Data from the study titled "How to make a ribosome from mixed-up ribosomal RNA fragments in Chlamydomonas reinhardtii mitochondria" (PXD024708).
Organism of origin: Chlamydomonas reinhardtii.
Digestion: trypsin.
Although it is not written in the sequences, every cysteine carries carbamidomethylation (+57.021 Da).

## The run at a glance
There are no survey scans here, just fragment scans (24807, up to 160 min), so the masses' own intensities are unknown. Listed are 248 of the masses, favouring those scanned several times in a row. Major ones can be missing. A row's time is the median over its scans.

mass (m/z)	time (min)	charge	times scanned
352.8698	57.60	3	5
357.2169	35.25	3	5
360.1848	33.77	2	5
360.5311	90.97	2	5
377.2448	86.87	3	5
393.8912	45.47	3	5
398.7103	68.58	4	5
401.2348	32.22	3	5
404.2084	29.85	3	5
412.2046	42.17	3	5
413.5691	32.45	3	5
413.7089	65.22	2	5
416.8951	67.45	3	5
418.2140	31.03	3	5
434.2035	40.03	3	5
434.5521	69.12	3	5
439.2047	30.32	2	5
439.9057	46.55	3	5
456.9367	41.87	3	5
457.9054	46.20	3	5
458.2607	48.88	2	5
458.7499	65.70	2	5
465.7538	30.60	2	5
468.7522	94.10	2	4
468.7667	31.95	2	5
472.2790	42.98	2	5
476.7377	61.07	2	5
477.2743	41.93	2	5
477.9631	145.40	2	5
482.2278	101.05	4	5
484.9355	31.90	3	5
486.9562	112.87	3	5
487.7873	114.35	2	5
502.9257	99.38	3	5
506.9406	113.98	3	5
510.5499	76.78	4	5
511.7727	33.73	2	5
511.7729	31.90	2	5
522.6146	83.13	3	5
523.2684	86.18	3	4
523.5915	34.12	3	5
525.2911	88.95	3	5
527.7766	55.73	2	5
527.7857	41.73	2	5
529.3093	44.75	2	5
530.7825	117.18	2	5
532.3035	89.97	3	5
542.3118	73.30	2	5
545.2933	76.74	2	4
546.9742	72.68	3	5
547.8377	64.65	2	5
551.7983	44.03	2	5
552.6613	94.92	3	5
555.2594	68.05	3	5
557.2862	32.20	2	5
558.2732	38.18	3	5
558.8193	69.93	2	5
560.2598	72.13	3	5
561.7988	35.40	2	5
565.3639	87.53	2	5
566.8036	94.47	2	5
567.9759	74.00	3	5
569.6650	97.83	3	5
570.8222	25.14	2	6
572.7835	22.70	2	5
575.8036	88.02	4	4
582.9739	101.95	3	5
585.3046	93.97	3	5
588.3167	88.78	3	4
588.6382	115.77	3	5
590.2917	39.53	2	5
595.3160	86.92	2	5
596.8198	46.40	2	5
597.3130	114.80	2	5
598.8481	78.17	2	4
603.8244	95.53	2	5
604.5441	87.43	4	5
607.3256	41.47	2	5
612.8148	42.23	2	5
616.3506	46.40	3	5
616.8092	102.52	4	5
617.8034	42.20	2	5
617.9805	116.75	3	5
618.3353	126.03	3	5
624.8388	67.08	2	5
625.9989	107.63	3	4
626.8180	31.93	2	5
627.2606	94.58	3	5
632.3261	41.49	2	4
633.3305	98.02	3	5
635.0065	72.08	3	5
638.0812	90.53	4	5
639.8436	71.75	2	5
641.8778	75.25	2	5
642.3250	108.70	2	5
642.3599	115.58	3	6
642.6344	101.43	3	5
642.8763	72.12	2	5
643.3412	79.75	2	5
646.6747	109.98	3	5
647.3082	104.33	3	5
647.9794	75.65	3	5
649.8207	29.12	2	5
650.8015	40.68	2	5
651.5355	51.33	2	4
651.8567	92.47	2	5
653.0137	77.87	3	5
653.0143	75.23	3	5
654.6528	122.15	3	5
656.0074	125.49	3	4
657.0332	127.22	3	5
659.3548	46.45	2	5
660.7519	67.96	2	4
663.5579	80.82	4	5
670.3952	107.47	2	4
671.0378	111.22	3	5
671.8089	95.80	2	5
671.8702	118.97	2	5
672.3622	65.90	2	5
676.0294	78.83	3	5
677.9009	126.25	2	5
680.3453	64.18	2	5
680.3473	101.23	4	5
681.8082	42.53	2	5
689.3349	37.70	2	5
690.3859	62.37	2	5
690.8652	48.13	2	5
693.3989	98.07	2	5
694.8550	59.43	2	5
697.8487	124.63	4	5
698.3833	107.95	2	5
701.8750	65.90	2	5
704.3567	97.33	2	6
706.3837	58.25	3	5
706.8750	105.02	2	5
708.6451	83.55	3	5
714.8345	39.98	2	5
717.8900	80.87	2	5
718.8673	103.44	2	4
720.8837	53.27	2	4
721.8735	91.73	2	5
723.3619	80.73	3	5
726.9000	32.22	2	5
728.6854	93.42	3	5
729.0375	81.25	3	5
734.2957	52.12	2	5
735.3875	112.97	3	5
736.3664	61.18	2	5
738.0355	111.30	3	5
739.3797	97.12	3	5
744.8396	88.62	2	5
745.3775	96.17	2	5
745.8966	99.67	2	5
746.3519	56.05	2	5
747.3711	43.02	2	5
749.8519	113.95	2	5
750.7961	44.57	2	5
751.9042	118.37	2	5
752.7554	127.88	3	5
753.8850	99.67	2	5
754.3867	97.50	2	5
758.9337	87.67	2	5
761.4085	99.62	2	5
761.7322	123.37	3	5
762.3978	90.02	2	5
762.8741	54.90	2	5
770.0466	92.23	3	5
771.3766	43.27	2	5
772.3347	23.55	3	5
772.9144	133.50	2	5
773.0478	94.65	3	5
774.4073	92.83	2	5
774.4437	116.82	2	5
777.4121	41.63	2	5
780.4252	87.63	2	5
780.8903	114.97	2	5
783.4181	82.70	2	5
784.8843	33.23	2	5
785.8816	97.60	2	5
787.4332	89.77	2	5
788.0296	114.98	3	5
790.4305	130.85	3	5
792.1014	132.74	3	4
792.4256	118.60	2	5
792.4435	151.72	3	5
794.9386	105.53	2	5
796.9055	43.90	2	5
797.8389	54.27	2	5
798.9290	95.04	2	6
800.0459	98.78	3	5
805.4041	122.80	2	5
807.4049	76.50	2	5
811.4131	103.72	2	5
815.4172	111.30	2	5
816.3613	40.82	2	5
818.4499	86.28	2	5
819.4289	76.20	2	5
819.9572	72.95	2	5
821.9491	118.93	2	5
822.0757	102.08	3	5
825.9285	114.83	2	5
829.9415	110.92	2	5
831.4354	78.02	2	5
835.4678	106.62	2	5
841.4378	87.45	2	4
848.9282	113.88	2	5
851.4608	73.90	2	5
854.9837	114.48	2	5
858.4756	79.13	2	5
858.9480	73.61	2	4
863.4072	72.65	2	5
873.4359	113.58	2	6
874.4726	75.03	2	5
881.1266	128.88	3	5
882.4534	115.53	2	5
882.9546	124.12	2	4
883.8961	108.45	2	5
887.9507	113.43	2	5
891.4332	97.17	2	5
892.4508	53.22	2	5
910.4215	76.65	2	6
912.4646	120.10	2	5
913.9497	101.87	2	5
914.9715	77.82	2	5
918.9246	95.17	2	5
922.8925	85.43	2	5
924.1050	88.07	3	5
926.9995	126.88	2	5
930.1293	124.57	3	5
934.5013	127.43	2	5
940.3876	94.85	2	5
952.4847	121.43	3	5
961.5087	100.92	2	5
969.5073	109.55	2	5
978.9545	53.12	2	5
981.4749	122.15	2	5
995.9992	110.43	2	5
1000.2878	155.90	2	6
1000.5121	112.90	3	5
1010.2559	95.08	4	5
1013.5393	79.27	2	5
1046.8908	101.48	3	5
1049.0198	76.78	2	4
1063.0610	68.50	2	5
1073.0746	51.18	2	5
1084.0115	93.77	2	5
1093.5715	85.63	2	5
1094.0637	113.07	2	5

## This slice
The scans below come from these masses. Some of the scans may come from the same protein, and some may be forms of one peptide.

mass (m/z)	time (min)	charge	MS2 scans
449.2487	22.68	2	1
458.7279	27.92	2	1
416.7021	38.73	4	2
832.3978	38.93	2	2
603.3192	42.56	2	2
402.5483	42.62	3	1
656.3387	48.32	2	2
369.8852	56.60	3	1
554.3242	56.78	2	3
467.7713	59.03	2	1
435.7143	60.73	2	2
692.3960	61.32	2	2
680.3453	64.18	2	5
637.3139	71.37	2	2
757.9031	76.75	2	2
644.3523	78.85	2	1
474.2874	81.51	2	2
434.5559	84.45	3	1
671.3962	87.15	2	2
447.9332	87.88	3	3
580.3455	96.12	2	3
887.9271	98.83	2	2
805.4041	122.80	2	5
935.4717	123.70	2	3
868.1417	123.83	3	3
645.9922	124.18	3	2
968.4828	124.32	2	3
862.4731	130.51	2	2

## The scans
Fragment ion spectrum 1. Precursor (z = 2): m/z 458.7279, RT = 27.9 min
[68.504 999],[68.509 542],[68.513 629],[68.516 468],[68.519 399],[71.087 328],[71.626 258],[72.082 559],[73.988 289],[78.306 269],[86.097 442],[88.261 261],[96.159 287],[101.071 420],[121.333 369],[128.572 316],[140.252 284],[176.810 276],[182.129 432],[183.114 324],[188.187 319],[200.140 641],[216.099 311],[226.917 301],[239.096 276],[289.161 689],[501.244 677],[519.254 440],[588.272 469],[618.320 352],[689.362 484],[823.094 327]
Rank 1: GASLSPDGGR
ID confidence: probable, 85%
Other possibilities: something unlisted (unlikely, 15%)
From: Uncharacterized protein (CHLRE_06g278098v5, A0A2K3DNT9)
Marked peaks: 289.16 y3, 501.24 y5, 588.27 y6, 216.10 b3, 101.07 a2, 86.10 Imm-L/I

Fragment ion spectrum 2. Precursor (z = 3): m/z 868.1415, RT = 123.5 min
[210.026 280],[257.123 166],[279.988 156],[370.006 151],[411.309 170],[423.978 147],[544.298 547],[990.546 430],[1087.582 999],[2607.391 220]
Rank 1: QQLGQPAREPSPLLPPSVQQYLR
ID confidence: possible, 60%
Other possibilities: something unlisted (possible, 40%)
From: Mitochondrial ribosomal protein L17 (CHLRE_03g181350v5, A0A2K3DXS2), if the peptide is right
Marked peaks: 990.55 y8, 1087.58 y9, 544.30 y9++, 257.12 b2

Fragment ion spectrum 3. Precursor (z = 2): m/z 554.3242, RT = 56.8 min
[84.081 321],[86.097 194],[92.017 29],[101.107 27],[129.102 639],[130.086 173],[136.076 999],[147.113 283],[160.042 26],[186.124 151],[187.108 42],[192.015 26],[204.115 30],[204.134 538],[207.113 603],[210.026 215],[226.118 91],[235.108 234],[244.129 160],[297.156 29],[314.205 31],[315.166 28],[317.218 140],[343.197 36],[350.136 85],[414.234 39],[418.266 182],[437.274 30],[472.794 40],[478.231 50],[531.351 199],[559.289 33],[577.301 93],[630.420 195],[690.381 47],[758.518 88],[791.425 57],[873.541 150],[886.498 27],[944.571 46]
Rank 1: YADKVITLGK
ID confidence: confident, 99%
From: Mitochondrial ribosomal protein L17 (CHLRE_03g181350v5, A0A2K3DXS2)
Marked peaks: 147.11 y1, 204.13 y2, 317.22 y3, 418.27 y4, 531.35 y5, 630.42 y6, 758.52 y7, 873.54 y8, 437.27 y8++, 944.57 y9, 472.79 y9++, 235.11 b2, 350.14 b3, 478.23 b4, 577.30 b5, 690.38 b6, 791.43 b7, 129.10 y1-H2O, 130.09 y1-NH3, 186.12 y2-H2O, 187.11 y2-NH3, 559.29 b5-H2O, 886.50 b8-H2O, 207.11 a2, 244.13 DK internal, 314.21 VIT internal, 315.17 ADK internal, 343.20 DKV internal, 414.23 ADKV internal, 84.08 Imm-K-NH3, 86.10 Imm-L/I, 101.11 Imm-K, 136.08 Imm-Y

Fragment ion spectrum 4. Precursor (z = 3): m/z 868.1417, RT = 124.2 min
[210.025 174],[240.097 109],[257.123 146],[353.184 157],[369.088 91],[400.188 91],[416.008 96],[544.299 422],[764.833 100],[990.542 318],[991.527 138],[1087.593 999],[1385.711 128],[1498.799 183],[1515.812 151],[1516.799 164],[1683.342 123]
Rank 1: QQLGQPAREPSPLLPPSVQQYLR
ID confidence: possible, 60%
Other possibilities: something unlisted (possible, 40%)
From: Mitochondrial ribosomal protein L17 (CHLRE_03g181350v5, A0A2K3DXS2), if the peptide is right
Marked peaks: 990.54 y8, 1087.59 y9, 544.30 y9++, 257.12 b2, 1515.81 b14, 240.10 b2-NH3, 353.18 b3-NH3, 1385.71 b13-NH3, 1498.80 b14-NH3

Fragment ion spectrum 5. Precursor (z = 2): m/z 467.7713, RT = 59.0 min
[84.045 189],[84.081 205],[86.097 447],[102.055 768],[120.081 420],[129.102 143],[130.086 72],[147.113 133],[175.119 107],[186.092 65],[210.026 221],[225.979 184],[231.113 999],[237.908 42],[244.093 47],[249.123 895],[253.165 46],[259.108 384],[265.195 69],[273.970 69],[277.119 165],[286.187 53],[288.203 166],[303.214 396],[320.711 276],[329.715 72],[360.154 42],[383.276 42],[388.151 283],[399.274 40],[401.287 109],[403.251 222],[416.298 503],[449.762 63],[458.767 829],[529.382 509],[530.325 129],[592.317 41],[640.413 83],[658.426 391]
Rank 1: EFELIRK
ID confidence: confident, 99%
From: Large ribosomal subunit protein uL5 (RPL11, P50881)
Marked peaks: 147.11 y1, 303.21 y2, 416.30 y3, 529.38 y4, 265.20 y4++, 658.43 y5, 329.72 y5++, 403.25 y6++, 277.12 b2, 129.10 y1-H2O, 130.09 y1-NH3, 286.19 y2-NH3, 399.27 y3-NH3, 640.41 y5-H2O, 320.71 y5-H2O++, 259.11 b2-H2O, 388.15 b3-H2O, 102.06 a1, 249.12 a2, 458.77 prec-H2O++, 383.28 LIR internal, 84.05 Imm-E-H2O, 84.08 Imm-K-NH3, 86.10 Imm-L/I, 120.08 Imm-F

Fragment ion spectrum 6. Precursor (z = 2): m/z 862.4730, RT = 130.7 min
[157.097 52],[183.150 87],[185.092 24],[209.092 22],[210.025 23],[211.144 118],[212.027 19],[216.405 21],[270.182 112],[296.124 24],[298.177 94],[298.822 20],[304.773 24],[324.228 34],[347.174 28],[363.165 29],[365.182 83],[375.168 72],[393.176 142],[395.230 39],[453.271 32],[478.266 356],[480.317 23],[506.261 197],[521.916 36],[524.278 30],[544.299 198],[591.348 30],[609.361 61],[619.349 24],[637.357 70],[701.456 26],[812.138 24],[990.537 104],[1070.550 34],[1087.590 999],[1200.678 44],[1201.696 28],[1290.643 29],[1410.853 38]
Rank 1: EPSPLLPPSVQQYLR
ID confidence: possible, 60%
Other possibilities: something unlisted (possible, 40%)
From: Mitochondrial ribosomal protein L17 (CHLRE_03g181350v5, A0A2K3DXS2), if the peptide is right
Marked peaks: 990.54 y8, 1087.59 y9, 544.30 y9++, 1200.68 y10, 637.36 b6, 209.09 b2-H2O, 296.12 b3-H2O, 393.18 b4-H2O, 506.26 b5-H2O, 619.35 b6-H2O, 609.36 a6, 157.10 PS-CO internal, 183.15 PL-CO internal, 185.09 PS internal, 211.14 PL internal, 298.18 SPL internal, 324.23 PLL internal, 395.23 PSPL internal

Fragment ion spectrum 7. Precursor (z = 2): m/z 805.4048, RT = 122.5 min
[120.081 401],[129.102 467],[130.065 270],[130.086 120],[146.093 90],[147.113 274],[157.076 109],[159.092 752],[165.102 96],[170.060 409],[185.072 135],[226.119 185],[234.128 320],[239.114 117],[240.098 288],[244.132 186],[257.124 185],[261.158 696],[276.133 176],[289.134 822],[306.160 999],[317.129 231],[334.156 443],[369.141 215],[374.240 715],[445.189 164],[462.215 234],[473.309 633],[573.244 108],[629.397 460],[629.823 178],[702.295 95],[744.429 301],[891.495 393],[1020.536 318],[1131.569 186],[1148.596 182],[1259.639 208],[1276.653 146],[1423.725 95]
Rank 1: WFQQEFDGVVLNK
ID confidence: confident, 99%
From: Large ribosomal subunit protein uL5 (RPL11, P50881)
Marked peaks: 147.11 y1, 261.16 y2, 374.24 y3, 473.31 y4, 629.40 y6, 744.43 y7, 891.50 y8, 1020.54 y9, 1148.60 y10, 1276.65 y11, 1423.73 y12, 334.16 b2, 462.22 b3, 129.10 y1-H2O, 130.09 y1-NH3, 244.13 y2-NH3, 1131.57 y10-NH3, 1259.64 y11-NH3, 629.82 y11-H2O++, 445.19 b3-NH3, 573.24 b4-NH3, 702.30 b5-NH3, 306.16 a2, 257.12 QQ internal, 276.13 FQ internal, 120.08 Imm-F, 159.09 Imm-W

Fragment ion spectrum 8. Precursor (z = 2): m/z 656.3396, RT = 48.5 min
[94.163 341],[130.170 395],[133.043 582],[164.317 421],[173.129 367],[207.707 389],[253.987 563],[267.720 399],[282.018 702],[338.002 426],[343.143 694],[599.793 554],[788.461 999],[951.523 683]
Rank 1: ISCYVTVRGEK
ID confidence: probable, 90%
From: Large ribosomal subunit protein uL5 (RPL11, P50881)
Marked peaks: 788.46 y7, 951.52 y8, 599.79 y10++, 343.14 b3-H2O, 173.13 a2, 133.04 Imm-C(cam)

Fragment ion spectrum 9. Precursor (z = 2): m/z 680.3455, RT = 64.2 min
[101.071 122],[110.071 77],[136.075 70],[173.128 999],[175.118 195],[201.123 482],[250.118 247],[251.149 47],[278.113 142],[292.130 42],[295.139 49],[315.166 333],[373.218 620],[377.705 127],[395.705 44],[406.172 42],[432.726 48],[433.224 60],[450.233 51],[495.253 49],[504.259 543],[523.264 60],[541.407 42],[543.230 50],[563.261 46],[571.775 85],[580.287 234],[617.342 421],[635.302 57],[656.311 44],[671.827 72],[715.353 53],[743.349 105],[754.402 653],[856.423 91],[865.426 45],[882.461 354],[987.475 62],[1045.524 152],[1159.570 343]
Rank 1: TVNYQHIMPTR
ID confidence: confident, 99%
From: 60S ribosomal protein L27 (CHLRE_17g701650v5, A8IQC1)
Marked peaks: 175.12 y1, 373.22 y3, 504.26 y4, 617.34 y5, 754.40 y6, 377.71 y6++, 882.46 y7, 1045.52 y8, 523.26 y8++, 1159.57 y9, 580.29 y9++, 201.12 b2, 315.17 b3, 743.35 b6, 856.42 b7, 987.48 b8, 865.43 y7-NH3, 432.73 y7-H2O++, 433.22 y7-NH3++, 571.78 y9-NH3++, 173.13 a2, 715.35 a6, 671.83 prec-NH3++, 250.12 NY-CO internal, 251.15 HI internal, 278.11 NY internal, 292.13 YQ internal, 406.17 NYQ internal, 543.23 NYQH internal, 101.07 Imm-Q, 110.07 Imm-H, 136.08 Imm-Y

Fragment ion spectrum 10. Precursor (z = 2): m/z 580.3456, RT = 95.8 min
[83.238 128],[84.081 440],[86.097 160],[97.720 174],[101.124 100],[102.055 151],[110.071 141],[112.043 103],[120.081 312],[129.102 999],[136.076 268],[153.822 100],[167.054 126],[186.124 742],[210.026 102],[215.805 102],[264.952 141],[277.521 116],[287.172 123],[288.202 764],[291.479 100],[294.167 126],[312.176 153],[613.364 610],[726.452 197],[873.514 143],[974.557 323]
Rank 1: GKTFLPLDLR
ID confidence: confident, 99%
From: Uncharacterized protein (CHLRE_14g617900v5, A8HNX3)
Marked peaks: 288.20 y2, 613.36 y5, 726.45 y6, 873.51 y7, 974.56 y8, 186.12 b2, 287.17 b3, 84.08 Imm-K-NH3, 86.10 Imm-L/I, 120.08 Imm-F

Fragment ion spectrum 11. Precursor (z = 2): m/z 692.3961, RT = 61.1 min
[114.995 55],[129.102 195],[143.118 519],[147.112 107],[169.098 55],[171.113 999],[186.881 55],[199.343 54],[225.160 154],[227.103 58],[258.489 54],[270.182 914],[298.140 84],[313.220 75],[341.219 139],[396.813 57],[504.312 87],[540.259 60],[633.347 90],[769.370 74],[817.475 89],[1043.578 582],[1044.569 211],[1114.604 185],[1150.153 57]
Rank 1: AVVAPEAIESAAKK
ID confidence: confident, 99%
From: 60S ribosomal protein L27 (CHLRE_17g701650v5, A8IQC1)
Marked peaks: 147.11 y1, 504.31 y5, 633.35 y6, 817.48 y8, 1043.58 y10, 1114.60 y11, 171.11 b2, 270.18 b3, 341.22 b4, 129.10 y1-H2O, 143.12 a2, 313.22 a4, 169.10 AP internal, 227.10 PE internal, 298.14 APE internal

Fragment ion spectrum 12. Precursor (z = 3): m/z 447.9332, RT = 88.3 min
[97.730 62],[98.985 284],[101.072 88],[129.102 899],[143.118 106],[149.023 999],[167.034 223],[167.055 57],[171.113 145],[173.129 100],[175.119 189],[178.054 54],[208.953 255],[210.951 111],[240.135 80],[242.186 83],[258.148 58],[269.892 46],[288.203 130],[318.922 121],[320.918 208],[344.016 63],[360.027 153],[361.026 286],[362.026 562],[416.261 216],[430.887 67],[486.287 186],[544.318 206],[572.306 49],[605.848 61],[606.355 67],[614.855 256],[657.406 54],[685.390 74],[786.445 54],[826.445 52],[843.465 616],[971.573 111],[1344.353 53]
Rank 1: LGSLKGELQQLR
ID confidence: confident, 99%
From: Uncharacterized protein (CHLRE_14g617900v5, A8HNX3)
Marked peaks: 175.12 y1, 288.20 y2, 416.26 y3, 544.32 y4, 657.41 y5, 786.45 y6, 843.47 y7, 971.57 y8, 486.29 y8++, 614.86 y11++, 171.11 b2, 258.15 b3, 685.39 b7, 826.45 y7-NH3, 605.85 y11-H2O++, 240.14 b3-H2O, 143.12 a2, 101.07 Imm-Q, 606.36 y11-H2O++ 13C

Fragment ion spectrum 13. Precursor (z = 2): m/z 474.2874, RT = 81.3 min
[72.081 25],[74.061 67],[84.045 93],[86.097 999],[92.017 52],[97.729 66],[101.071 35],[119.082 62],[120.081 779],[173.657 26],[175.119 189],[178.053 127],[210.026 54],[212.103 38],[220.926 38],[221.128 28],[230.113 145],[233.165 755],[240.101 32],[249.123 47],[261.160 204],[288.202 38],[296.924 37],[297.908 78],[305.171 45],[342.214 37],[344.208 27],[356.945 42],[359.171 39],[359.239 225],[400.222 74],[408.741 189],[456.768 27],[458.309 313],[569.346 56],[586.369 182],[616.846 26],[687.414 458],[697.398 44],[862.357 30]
Rank 1: LFTQVALR
ID confidence: confident, 99%
From: Mitochondrial ribosomal protein L17 (CHLRE_03g181350v5, A0A2K3DXS2)
Marked peaks: 175.12 y1, 288.20 y2, 359.24 y3, 458.31 y4, 586.37 y5, 687.41 y6, 344.21 y6++, 261.16 b2, 342.21 y3-NH3, 569.35 y5-NH3, 408.74 y7-H2O++, 233.17 a2, 212.10 TQ-H2O internal, 221.13 FT-CO internal, 230.11 TQ internal, 249.12 FT internal, 72.08 Imm-V, 74.06 Imm-T, 84.05 Imm-Q-NH3, 86.10 Imm-L/I, 101.07 Imm-Q, 120.08 Imm-F

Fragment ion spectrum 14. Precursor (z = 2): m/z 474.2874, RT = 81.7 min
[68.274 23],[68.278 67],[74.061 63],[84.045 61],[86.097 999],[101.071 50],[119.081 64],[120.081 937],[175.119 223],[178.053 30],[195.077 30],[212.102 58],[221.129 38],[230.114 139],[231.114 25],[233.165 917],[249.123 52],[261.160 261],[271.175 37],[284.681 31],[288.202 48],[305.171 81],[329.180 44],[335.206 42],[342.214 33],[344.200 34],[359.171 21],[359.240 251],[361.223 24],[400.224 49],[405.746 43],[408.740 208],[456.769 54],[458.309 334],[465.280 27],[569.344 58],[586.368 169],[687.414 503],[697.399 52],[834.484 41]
Same precursor as scan 13 and at about the same time. Shared peaks include scan 13's b2, y1, y2, y3, y4, y5 and y6.
Rank 1: LFTQVALR
ID confidence: confident, 99%
From: Mitochondrial ribosomal protein L17 (CHLRE_03g181350v5, A0A2K3DXS2)
Marked peaks: 175.12 y1, 288.20 y2, 359.24 y3, 458.31 y4, 586.37 y5, 687.41 y6, 834.48 y7, 261.16 b2, 271.18 y2-NH3, 342.21 y3-NH3, 569.34 y5-NH3, 335.21 y6-H2O++, 408.74 y7-H2O++, 344.20 b3-H2O, 233.17 a2, 465.28 prec-H2O++, 212.10 TQ-H2O internal, 221.13 FT-CO internal, 230.11 TQ internal, 231.11 FT-H2O internal, 249.12 FT internal, 329.18 TQV internal, 74.06 Imm-T, 84.05 Imm-Q-NH3, 86.10 Imm-L/I, 101.07 Imm-Q, 120.08 Imm-F

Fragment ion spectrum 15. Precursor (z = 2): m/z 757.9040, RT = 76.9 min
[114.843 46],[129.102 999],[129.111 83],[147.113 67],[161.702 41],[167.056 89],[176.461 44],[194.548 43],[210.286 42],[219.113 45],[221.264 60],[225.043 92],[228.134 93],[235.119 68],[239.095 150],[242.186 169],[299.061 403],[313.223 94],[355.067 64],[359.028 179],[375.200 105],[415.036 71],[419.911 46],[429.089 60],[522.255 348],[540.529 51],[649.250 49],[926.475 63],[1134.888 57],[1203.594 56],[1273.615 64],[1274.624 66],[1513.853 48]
Rank 1: LKAFEGIPHPYDK
ID confidence: probable, 90%
From: 60S ribosomal protein L13a (CHLRE_12g532550v5, A0A2K3D4X3)
Marked peaks: 147.11 y1, 522.26 y4, 926.48 y8, 1273.62 y11, 242.19 b2, 313.22 b3, 129.10 y1-H2O, 1274.62 y11 13C

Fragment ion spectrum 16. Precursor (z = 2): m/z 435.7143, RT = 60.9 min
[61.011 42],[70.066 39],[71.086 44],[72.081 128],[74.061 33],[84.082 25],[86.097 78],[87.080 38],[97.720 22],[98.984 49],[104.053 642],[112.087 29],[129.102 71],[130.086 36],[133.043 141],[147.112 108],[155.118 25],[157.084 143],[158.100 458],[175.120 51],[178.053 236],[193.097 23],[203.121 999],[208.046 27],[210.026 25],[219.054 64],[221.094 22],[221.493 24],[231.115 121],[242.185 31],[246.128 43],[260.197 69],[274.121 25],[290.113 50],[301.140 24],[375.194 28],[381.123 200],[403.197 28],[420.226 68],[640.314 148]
Rank 1: MVGYCLK
ID confidence: probable, 90%
From: Pyruvate dehydrogenase E1 component subunit beta (CHLRE_16g677026v5, A8JBC6)
Marked peaks: 147.11 y1, 260.20 y2, 420.23 y3, 640.31 y5, 231.12 b2, 129.10 y1-H2O, 130.09 y1-NH3, 242.19 y2-H2O, 403.20 y3-NH3, 203.12 a2, 193.10 GY-CO internal, 221.09 GY internal, 246.13 CL-CO internal, 274.12 CL internal, 381.12 GYC internal, 72.08 Imm-V, 84.08 Imm-K-NH3, 86.10 Imm-L/I, 104.05 Imm-M, 133.04 Imm-C(cam)

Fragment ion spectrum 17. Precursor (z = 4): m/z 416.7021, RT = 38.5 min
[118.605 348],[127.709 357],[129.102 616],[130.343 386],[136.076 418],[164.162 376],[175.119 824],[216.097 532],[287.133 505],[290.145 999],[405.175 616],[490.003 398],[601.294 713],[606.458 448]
Rank 1: SQAPMDKPHAPVDDR
ID confidence: probable, 90%
From: F-ATPase protein 6 (ATP6, Q8H2C1)
Marked peaks: 175.12 y1, 290.15 y2, 405.18 y3, 601.29 y5, 216.10 b2, 287.13 b3

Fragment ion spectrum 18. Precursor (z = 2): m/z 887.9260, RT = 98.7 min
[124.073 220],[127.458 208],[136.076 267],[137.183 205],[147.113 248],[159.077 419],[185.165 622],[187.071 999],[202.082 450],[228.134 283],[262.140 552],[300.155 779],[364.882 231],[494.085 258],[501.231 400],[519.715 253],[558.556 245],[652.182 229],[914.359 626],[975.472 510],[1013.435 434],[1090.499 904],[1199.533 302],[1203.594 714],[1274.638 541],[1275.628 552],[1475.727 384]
Rank 1: DALNSALDEELARDDK
ID confidence: confident, 99%
From: Pyruvate dehydrogenase E1 component subunit beta (CHLRE_16g677026v5, A8JBC6)
Marked peaks: 147.11 y1, 262.14 y2, 975.47 y8, 1090.50 y9, 1203.59 y10, 1274.64 y11, 187.07 b2, 300.16 b3, 501.23 b5, 159.08 a2, 202.08 NS internal, 228.13 LN internal

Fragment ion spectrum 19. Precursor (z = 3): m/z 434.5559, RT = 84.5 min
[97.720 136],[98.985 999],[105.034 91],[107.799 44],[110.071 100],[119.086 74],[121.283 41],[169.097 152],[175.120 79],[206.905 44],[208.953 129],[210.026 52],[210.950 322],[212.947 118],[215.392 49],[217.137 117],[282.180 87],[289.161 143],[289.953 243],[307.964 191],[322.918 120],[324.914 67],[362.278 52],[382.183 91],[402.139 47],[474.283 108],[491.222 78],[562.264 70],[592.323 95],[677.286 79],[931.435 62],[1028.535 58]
Rank 1: MLPAIVDASDNR
ID confidence: probable, 90%
From: F-ATPase protein 6 (ATP6, Q8H2C1)
Marked peaks: 175.12 y1, 289.16 y2, 491.22 y4, 562.26 y5, 677.29 y6, 217.14 a2

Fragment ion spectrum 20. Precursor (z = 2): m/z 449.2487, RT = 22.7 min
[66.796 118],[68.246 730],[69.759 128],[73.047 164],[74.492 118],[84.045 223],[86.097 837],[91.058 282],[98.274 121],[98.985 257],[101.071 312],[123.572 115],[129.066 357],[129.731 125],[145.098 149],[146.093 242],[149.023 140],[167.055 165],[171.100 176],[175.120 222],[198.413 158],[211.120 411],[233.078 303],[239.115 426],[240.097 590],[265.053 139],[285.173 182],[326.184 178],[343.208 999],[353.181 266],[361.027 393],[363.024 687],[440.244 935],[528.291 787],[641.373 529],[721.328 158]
Rank 1: QQLGQPAR
ID confidence: probable, 85%
Other possibilities: something unlisted (unlikely, 15%)
From: Mitochondrial ribosomal protein L17 (CHLRE_03g181350v5, A0A2K3DXS2)
Marked peaks: 175.12 y1, 343.21 y3, 528.29 y5, 641.37 y6, 326.18 y3-NH3, 239.12 b2-H2O, 240.10 b2-NH3, 353.18 b3-NH3, 101.07 a1, 440.24 prec-H2O++, 84.05 Imm-Q-NH3, 86.10 Imm-L/I

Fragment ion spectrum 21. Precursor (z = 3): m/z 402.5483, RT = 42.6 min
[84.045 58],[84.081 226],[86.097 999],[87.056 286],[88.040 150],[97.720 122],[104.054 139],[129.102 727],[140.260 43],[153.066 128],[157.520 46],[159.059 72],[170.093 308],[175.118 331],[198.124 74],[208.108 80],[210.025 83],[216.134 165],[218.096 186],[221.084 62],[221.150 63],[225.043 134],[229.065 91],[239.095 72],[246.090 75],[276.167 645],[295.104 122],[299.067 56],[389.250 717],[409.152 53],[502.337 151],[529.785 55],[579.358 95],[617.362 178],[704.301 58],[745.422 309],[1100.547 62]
Rank 1: NMSKQDLITR
ID confidence: confident, 99%
From: Uncharacterized protein (CHLRE_14g617900v5, A8HNX3)
Marked peaks: 175.12 y1, 276.17 y2, 389.25 y3, 502.34 y4, 617.36 y5, 745.42 y6, 246.09 b2, 704.30 b6, 229.07 b2-NH3, 87.06 a1, 218.10 a2, 198.12 SK-H2O internal, 216.13 SK internal, 84.05 Imm-Q-NH3, 84.08 Imm-K-NH3, 86.10 Imm-L/I, 88.04 Imm-D, 104.05 Imm-M

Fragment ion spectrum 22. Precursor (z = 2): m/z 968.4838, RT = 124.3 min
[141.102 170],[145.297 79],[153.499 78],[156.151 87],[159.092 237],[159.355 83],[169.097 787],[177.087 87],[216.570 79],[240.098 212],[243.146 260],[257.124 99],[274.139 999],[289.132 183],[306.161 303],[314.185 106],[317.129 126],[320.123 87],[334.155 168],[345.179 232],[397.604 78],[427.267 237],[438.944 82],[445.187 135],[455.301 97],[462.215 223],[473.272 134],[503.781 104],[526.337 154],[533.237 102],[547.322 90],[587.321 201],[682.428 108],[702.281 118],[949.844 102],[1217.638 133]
Compared with scan 7, the neutral mass is about 326.16 Da heavier. The peaks in common include that scan's b2 and b3. Shifted by that mass: that scan's y1 to 473.27 (y5 here), y2 to 587.32 (y6 here), y8 to 1217.64 (y12 here).
Rank 1: WFQQEFDGVVLNKAPAS
ID confidence: confident, 99%
From: Large ribosomal subunit protein uL5 (RPL11, P50881)
Marked peaks: 177.09 y2, 274.14 y3, 345.18 y4, 473.27 y5, 587.32 y6, 1217.64 y12, 334.16 b2, 462.22 b3, 445.19 b3-NH3, 702.28 b5-NH3, 306.16 a2, 141.10 AP-CO internal, 169.10 AP internal, 243.15 NK internal, 257.12 QQ internal, 314.19 NKA internal, 320.12 FDG internal, 427.27 LNKA internal, 455.30 VLNK internal, 533.24 FQQE internal, 159.09 Imm-W

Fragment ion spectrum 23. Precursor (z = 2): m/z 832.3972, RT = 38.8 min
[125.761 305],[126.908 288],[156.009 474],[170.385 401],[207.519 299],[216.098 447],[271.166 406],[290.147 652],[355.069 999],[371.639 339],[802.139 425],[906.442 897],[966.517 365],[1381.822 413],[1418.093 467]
Rank 1: SQAPMDKPHAPVDDR
ID confidence: possible, 60%
Other possibilities: something unlisted (possible, 40%)
From: F-ATPase protein 6 (ATP6, Q8H2C1), if the peptide is right
Marked peaks: 290.15 y2, 906.44 y8, 216.10 b2

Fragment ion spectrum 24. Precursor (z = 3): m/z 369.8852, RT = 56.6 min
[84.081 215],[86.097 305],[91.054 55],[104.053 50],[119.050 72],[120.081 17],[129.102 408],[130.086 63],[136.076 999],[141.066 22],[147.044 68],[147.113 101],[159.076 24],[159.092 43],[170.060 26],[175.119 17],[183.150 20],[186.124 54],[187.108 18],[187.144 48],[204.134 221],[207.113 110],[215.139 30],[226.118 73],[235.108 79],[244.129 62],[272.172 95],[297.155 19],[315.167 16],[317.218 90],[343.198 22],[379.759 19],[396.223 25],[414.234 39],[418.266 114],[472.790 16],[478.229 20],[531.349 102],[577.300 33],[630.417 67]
The same neutral mass as scan 3, at another charge and at about the same time. The peaks in common include that scan's b5, y1, y2, y3, y4, y5, y6 and y9++.
Rank 1: YADKVITLGK
ID confidence: confident, 99%
From: Mitochondrial ribosomal protein L17 (CHLRE_03g181350v5, A0A2K3DXS2)
Marked peaks: 147.11 y1, 204.13 y2, 317.22 y3, 418.27 y4, 531.35 y5, 630.42 y6, 379.76 y7++, 472.79 y9++, 235.11 b2, 478.23 b4, 577.30 b5, 396.22 b7++, 129.10 y1-H2O, 130.09 y1-NH3, 186.12 y2-H2O, 187.11 y2-NH3, 207.11 a2, 187.14 IT-CO internal, 215.14 IT internal, 244.13 DK internal, 315.17 ADK internal, 343.20 DKV internal, 414.23 ADKV internal, 84.08 Imm-K-NH3, 86.10 Imm-L/I, 136.08 Imm-Y

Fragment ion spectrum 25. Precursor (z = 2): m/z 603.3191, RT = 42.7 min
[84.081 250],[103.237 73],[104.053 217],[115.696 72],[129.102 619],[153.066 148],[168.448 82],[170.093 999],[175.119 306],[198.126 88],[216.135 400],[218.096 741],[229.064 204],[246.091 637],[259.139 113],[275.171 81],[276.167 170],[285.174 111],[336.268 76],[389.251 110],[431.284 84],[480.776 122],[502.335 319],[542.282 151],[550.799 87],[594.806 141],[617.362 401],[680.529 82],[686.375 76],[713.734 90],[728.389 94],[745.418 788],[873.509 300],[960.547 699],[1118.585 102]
Same neutral mass as scan 21, at another charge and at about the same time. The peaks in common include that scan's b2, y1, y2, y3, y4, y5 and y6.
Rank 1: NMSKQDLITR
ID confidence: confident, 99%
From: Uncharacterized protein (CHLRE_14g617900v5, A8HNX3)
Marked peaks: 175.12 y1, 276.17 y2, 389.25 y3, 502.34 y4, 617.36 y5, 745.42 y6, 873.51 y7, 960.55 y8, 480.78 y8++, 246.09 b2, 259.14 y2-NH3, 728.39 y6-NH3, 229.06 b2-NH3, 218.10 a2, 594.81 prec-NH3++, 198.13 SK-H2O internal, 216.14 SK internal, 84.08 Imm-K-NH3, 104.05 Imm-M

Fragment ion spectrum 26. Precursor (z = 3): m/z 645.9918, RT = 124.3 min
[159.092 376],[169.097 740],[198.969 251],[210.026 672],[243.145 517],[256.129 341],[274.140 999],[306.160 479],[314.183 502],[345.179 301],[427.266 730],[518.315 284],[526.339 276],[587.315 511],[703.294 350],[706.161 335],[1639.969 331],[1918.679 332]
The same neutral mass as scan 22, in a different charge state and at about the same time. The peaks in common include that scan's y3, y4 and y6.
Rank 1: WFQQEFDGVVLNKAPAS
ID confidence: possible, 60%
Other possibilities: something unlisted (possible, 40%)
From: Large ribosomal subunit protein uL5 (RPL11, P50881), if the peptide is right
Marked peaks: 274.14 y3, 345.18 y4, 587.32 y6, 256.13 y3-H2O, 306.16 a2, 314.18 NKA internal, 427.27 LNKA internal, 159.09 Imm-W

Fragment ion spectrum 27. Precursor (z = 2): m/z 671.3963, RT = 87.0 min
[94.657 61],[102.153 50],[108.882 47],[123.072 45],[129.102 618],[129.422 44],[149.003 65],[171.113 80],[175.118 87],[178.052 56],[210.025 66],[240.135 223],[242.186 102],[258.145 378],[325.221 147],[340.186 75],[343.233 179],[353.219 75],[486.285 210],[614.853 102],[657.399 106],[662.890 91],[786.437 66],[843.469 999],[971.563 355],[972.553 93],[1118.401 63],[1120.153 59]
Same neutral mass as scan 12, in a different charge state. Shared peaks include that scan's b3, y1, y5, y6, y7, y8, y8++ and y11++.
Rank 1: LGSLKGELQQLR
ID confidence: confident, 99%
From: Uncharacterized protein (CHLRE_14g617900v5, A8HNX3)
Marked peaks: 175.12 y1, 657.40 y5, 786.44 y6, 843.47 y7, 971.56 y8, 486.29 y8++, 614.85 y11++, 171.11 b2, 258.15 b3, 240.14 b3-H2O, 353.22 b4-H2O, 662.89 prec-NH3++, 242.19 LK internal

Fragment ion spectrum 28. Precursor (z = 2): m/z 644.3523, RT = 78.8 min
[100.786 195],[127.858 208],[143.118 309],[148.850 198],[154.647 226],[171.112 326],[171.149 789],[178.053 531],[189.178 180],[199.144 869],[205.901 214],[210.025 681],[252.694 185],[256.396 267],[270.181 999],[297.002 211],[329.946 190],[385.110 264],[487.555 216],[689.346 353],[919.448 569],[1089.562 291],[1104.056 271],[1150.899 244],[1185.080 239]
Rank 1: VVAVMVAEGDAVK
ID confidence: probable, 90%
From: Uncharacterized protein (CHLRE_06g278098v5, A0A2K3DNT9)
Marked peaks: 689.35 y7, 919.45 y9, 1089.56 y11, 199.14 b2, 270.18 b3, 171.15 a2, 143.12 VA-CO internal, 171.11 VA internal

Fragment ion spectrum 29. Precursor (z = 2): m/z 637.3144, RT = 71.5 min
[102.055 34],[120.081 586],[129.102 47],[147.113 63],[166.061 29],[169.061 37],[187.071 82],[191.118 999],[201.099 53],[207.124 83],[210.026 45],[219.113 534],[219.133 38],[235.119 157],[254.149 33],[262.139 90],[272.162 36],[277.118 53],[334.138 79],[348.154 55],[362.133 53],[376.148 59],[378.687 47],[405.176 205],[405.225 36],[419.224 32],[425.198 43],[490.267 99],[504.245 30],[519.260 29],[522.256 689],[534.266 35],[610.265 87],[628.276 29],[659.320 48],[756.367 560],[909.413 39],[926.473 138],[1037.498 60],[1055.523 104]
Compared with scan 15, this peptide measures about 241.18 Da lighter. Shared peaks include that scan's y1, y4 and y8.
Rank 1: AFEGIPHPYDK
ID confidence: confident, 99%
From: 60S ribosomal protein L13a (CHLRE_12g532550v5, A0A2K3D4X3)
Marked peaks: 147.11 y1, 262.14 y2, 425.20 y3, 522.26 y4, 659.32 y5, 756.37 y6, 378.69 y6++, 926.47 y8, 1055.52 y9, 219.11 b2, 348.15 b3, 405.18 b4, 129.10 y1-H2O, 504.25 y4-H2O, 1037.50 y9-H2O, 519.26 y9-H2O++, 191.12 a2, 169.06 EG-H2O internal, 187.07 EG internal, 207.12 PH-CO internal, 235.12 PH internal, 277.12 FE internal, 334.14 FEG internal, 376.15 PYD internal, 405.23 GIPH internal, 610.27 PHPYD internal, 102.06 Imm-E, 120.08 Imm-F

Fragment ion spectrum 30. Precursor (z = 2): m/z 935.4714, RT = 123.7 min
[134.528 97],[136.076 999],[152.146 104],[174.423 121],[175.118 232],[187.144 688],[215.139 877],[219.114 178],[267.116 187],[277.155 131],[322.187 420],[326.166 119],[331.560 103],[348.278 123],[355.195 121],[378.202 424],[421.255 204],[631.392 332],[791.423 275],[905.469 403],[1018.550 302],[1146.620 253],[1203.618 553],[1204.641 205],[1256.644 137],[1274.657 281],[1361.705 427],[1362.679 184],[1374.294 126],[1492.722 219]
Rank 1: TLYMSAGQINCPIVFR
ID confidence: confident, 99%
From: Pyruvate dehydrogenase E1 component subunit beta (CHLRE_16g677026v5, A8JBC6)
Marked peaks: 175.12 y1, 322.19 y2, 421.26 y3, 631.39 y5, 791.42 y6, 905.47 y7, 1018.55 y8, 1146.62 y9, 1203.62 y10, 1274.66 y11, 1361.71 y12, 1492.72 y13, 215.14 b2, 378.20 b3, 187.14 a2, 277.16 LY internal, 136.08 Imm-Y

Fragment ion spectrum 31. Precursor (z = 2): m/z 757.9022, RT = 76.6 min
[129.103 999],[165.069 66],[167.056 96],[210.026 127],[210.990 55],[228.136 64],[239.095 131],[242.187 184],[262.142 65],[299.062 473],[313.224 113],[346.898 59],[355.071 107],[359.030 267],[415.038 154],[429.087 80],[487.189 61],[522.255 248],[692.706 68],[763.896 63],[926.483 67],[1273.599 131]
The same precursor as scan 15 and at about the same time. The peaks in common include that scan's b2, b3, y4, y8 and y11.
Rank 1: LKAFEGIPHPYDK
ID confidence: probable, 90%
From: 60S ribosomal protein L13a (CHLRE_12g532550v5, A0A2K3D4X3)
Marked peaks: 262.14 y2, 522.26 y4, 926.48 y8, 1273.60 y11, 242.19 b2, 313.22 b3, 129.10 y1-H2O

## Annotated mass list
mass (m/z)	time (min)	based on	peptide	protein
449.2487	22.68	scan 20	QQLGQPAR	Mitochondrial ribosomal protein L17 (A0A2K3DXS2)
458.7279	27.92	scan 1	GASLSPDGGR	Uncharacterized protein (A0A2K3DNT9)
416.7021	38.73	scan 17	SQAPMDKPHAPVDDR	ATP6
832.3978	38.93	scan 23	SQAPMDKPHAPVDDR (uncertain)	ATP6, if the peptide is right
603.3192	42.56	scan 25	NMSKQDLITR	Uncharacterized protein (A8HNX3)
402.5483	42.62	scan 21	NMSKQDLITR	Uncharacterized protein (A8HNX3)
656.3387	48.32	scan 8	ISCYVTVRGEK	RPL11
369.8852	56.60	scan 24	YADKVITLGK	Mitochondrial ribosomal protein L17 (A0A2K3DXS2)
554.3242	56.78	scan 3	YADKVITLGK	Mitochondrial ribosomal protein L17 (A0A2K3DXS2)
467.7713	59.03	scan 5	EFELIRK	RPL11
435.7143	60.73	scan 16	MVGYCLK	Pyruvate dehydrogenase E1 component subunit beta (A8JBC6)
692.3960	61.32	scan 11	AVVAPEAIESAAKK	60S ribosomal protein L27 (A8IQC1)
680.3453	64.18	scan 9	TVNYQHIMPTR	60S ribosomal protein L27 (A8IQC1)
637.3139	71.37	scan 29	AFEGIPHPYDK	60S ribosomal protein L13a (A0A2K3D4X3)
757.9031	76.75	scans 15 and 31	LKAFEGIPHPYDK	60S ribosomal protein L13a (A0A2K3D4X3)
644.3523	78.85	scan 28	VVAVMVAEGDAVK	Uncharacterized protein (A0A2K3DNT9)
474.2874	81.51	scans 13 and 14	LFTQVALR	Mitochondrial ribosomal protein L17 (A0A2K3DXS2)
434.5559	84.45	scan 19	MLPAIVDASDNR	ATP6
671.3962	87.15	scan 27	LGSLKGELQQLR	Uncharacterized protein (A8HNX3)
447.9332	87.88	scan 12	LGSLKGELQQLR	Uncharacterized protein (A8HNX3)
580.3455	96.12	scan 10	GKTFLPLDLR	Uncharacterized protein (A8HNX3)
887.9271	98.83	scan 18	DALNSALDEELARDDK	Pyruvate dehydrogenase E1 component subunit beta (A8JBC6)
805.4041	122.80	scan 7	WFQQEFDGVVLNK	RPL11
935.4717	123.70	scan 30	TLYMSAGQINCPIVFR	Pyruvate dehydrogenase E1 component subunit beta (A8JBC6)
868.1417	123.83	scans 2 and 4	QQLGQPAREPSPLLPPSVQQYLR (uncertain)	Mitochondrial ribosomal protein L17 (A0A2K3DXS2), if the peptide is right
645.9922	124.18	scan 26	WFQQEFDGVVLNKAPAS (uncertain)	RPL11, if the peptide is right
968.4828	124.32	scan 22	WFQQEFDGVVLNKAPAS	RPL11
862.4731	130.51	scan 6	EPSPLLPPSVQQYLR (uncertain)	Mitochondrial ribosomal protein L17 (A0A2K3DXS2), if the peptide is right

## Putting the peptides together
- Scans 1 and 28: 2 peptides of Uncharacterized protein (CHLRE_06g278098v5, A0A2K3DNT9). These scans cover residues 625-634 and 709-721 of its 790 residues.
- Scans 3, 13, 14, 20 and 24: 3 peptides of Mitochondrial ribosomal protein L17 (CHLRE_03g181350v5, A0A2K3DXS2). These scans cover residues 24-33, 56-63 and 120-127 of its 157 residues. Scans 2, 4 and 6 may belong here too.
- Scans 5, 7, 8 and 22: 4 peptides of Large ribosomal subunit protein uL5 (RPL11, P50881). These scans cover residues 57-67, 80-86 and 154-170 of its 170 residues. Scan 26 may belong here too.
- Scans 9 and 11: 2 peptides of 60S ribosomal protein L27 (CHLRE_17g701650v5, A8IQC1). These scans cover residues 74-84 and 93-106 of its 135 residues.
- Scans 10, 12, 21, 25 and 27: 3 peptides of Uncharacterized protein (CHLRE_14g617900v5, A8HNX3). These scans cover residues 11-32 and 82-91 of its 130 residues.
- Scans 15, 29 and 31: 2 peptides of 60S ribosomal protein L13a (CHLRE_12g532550v5, A0A2K3D4X3). These scans cover residues 88-100 of its 173 residues.
- Scans 16, 18 and 30: 3 peptides of Pyruvate dehydrogenase E1 component subunit beta (CHLRE_16g677026v5, A8JBC6). These scans cover residues 34-49, 127-142 and 242-248 of its 353 residues.
- Scans 17 and 19: 2 peptides of F-ATPase protein 6 (ATP6, Q8H2C1). These scans cover residues 132-158 of its 340 residues. Scan 23 may belong here too.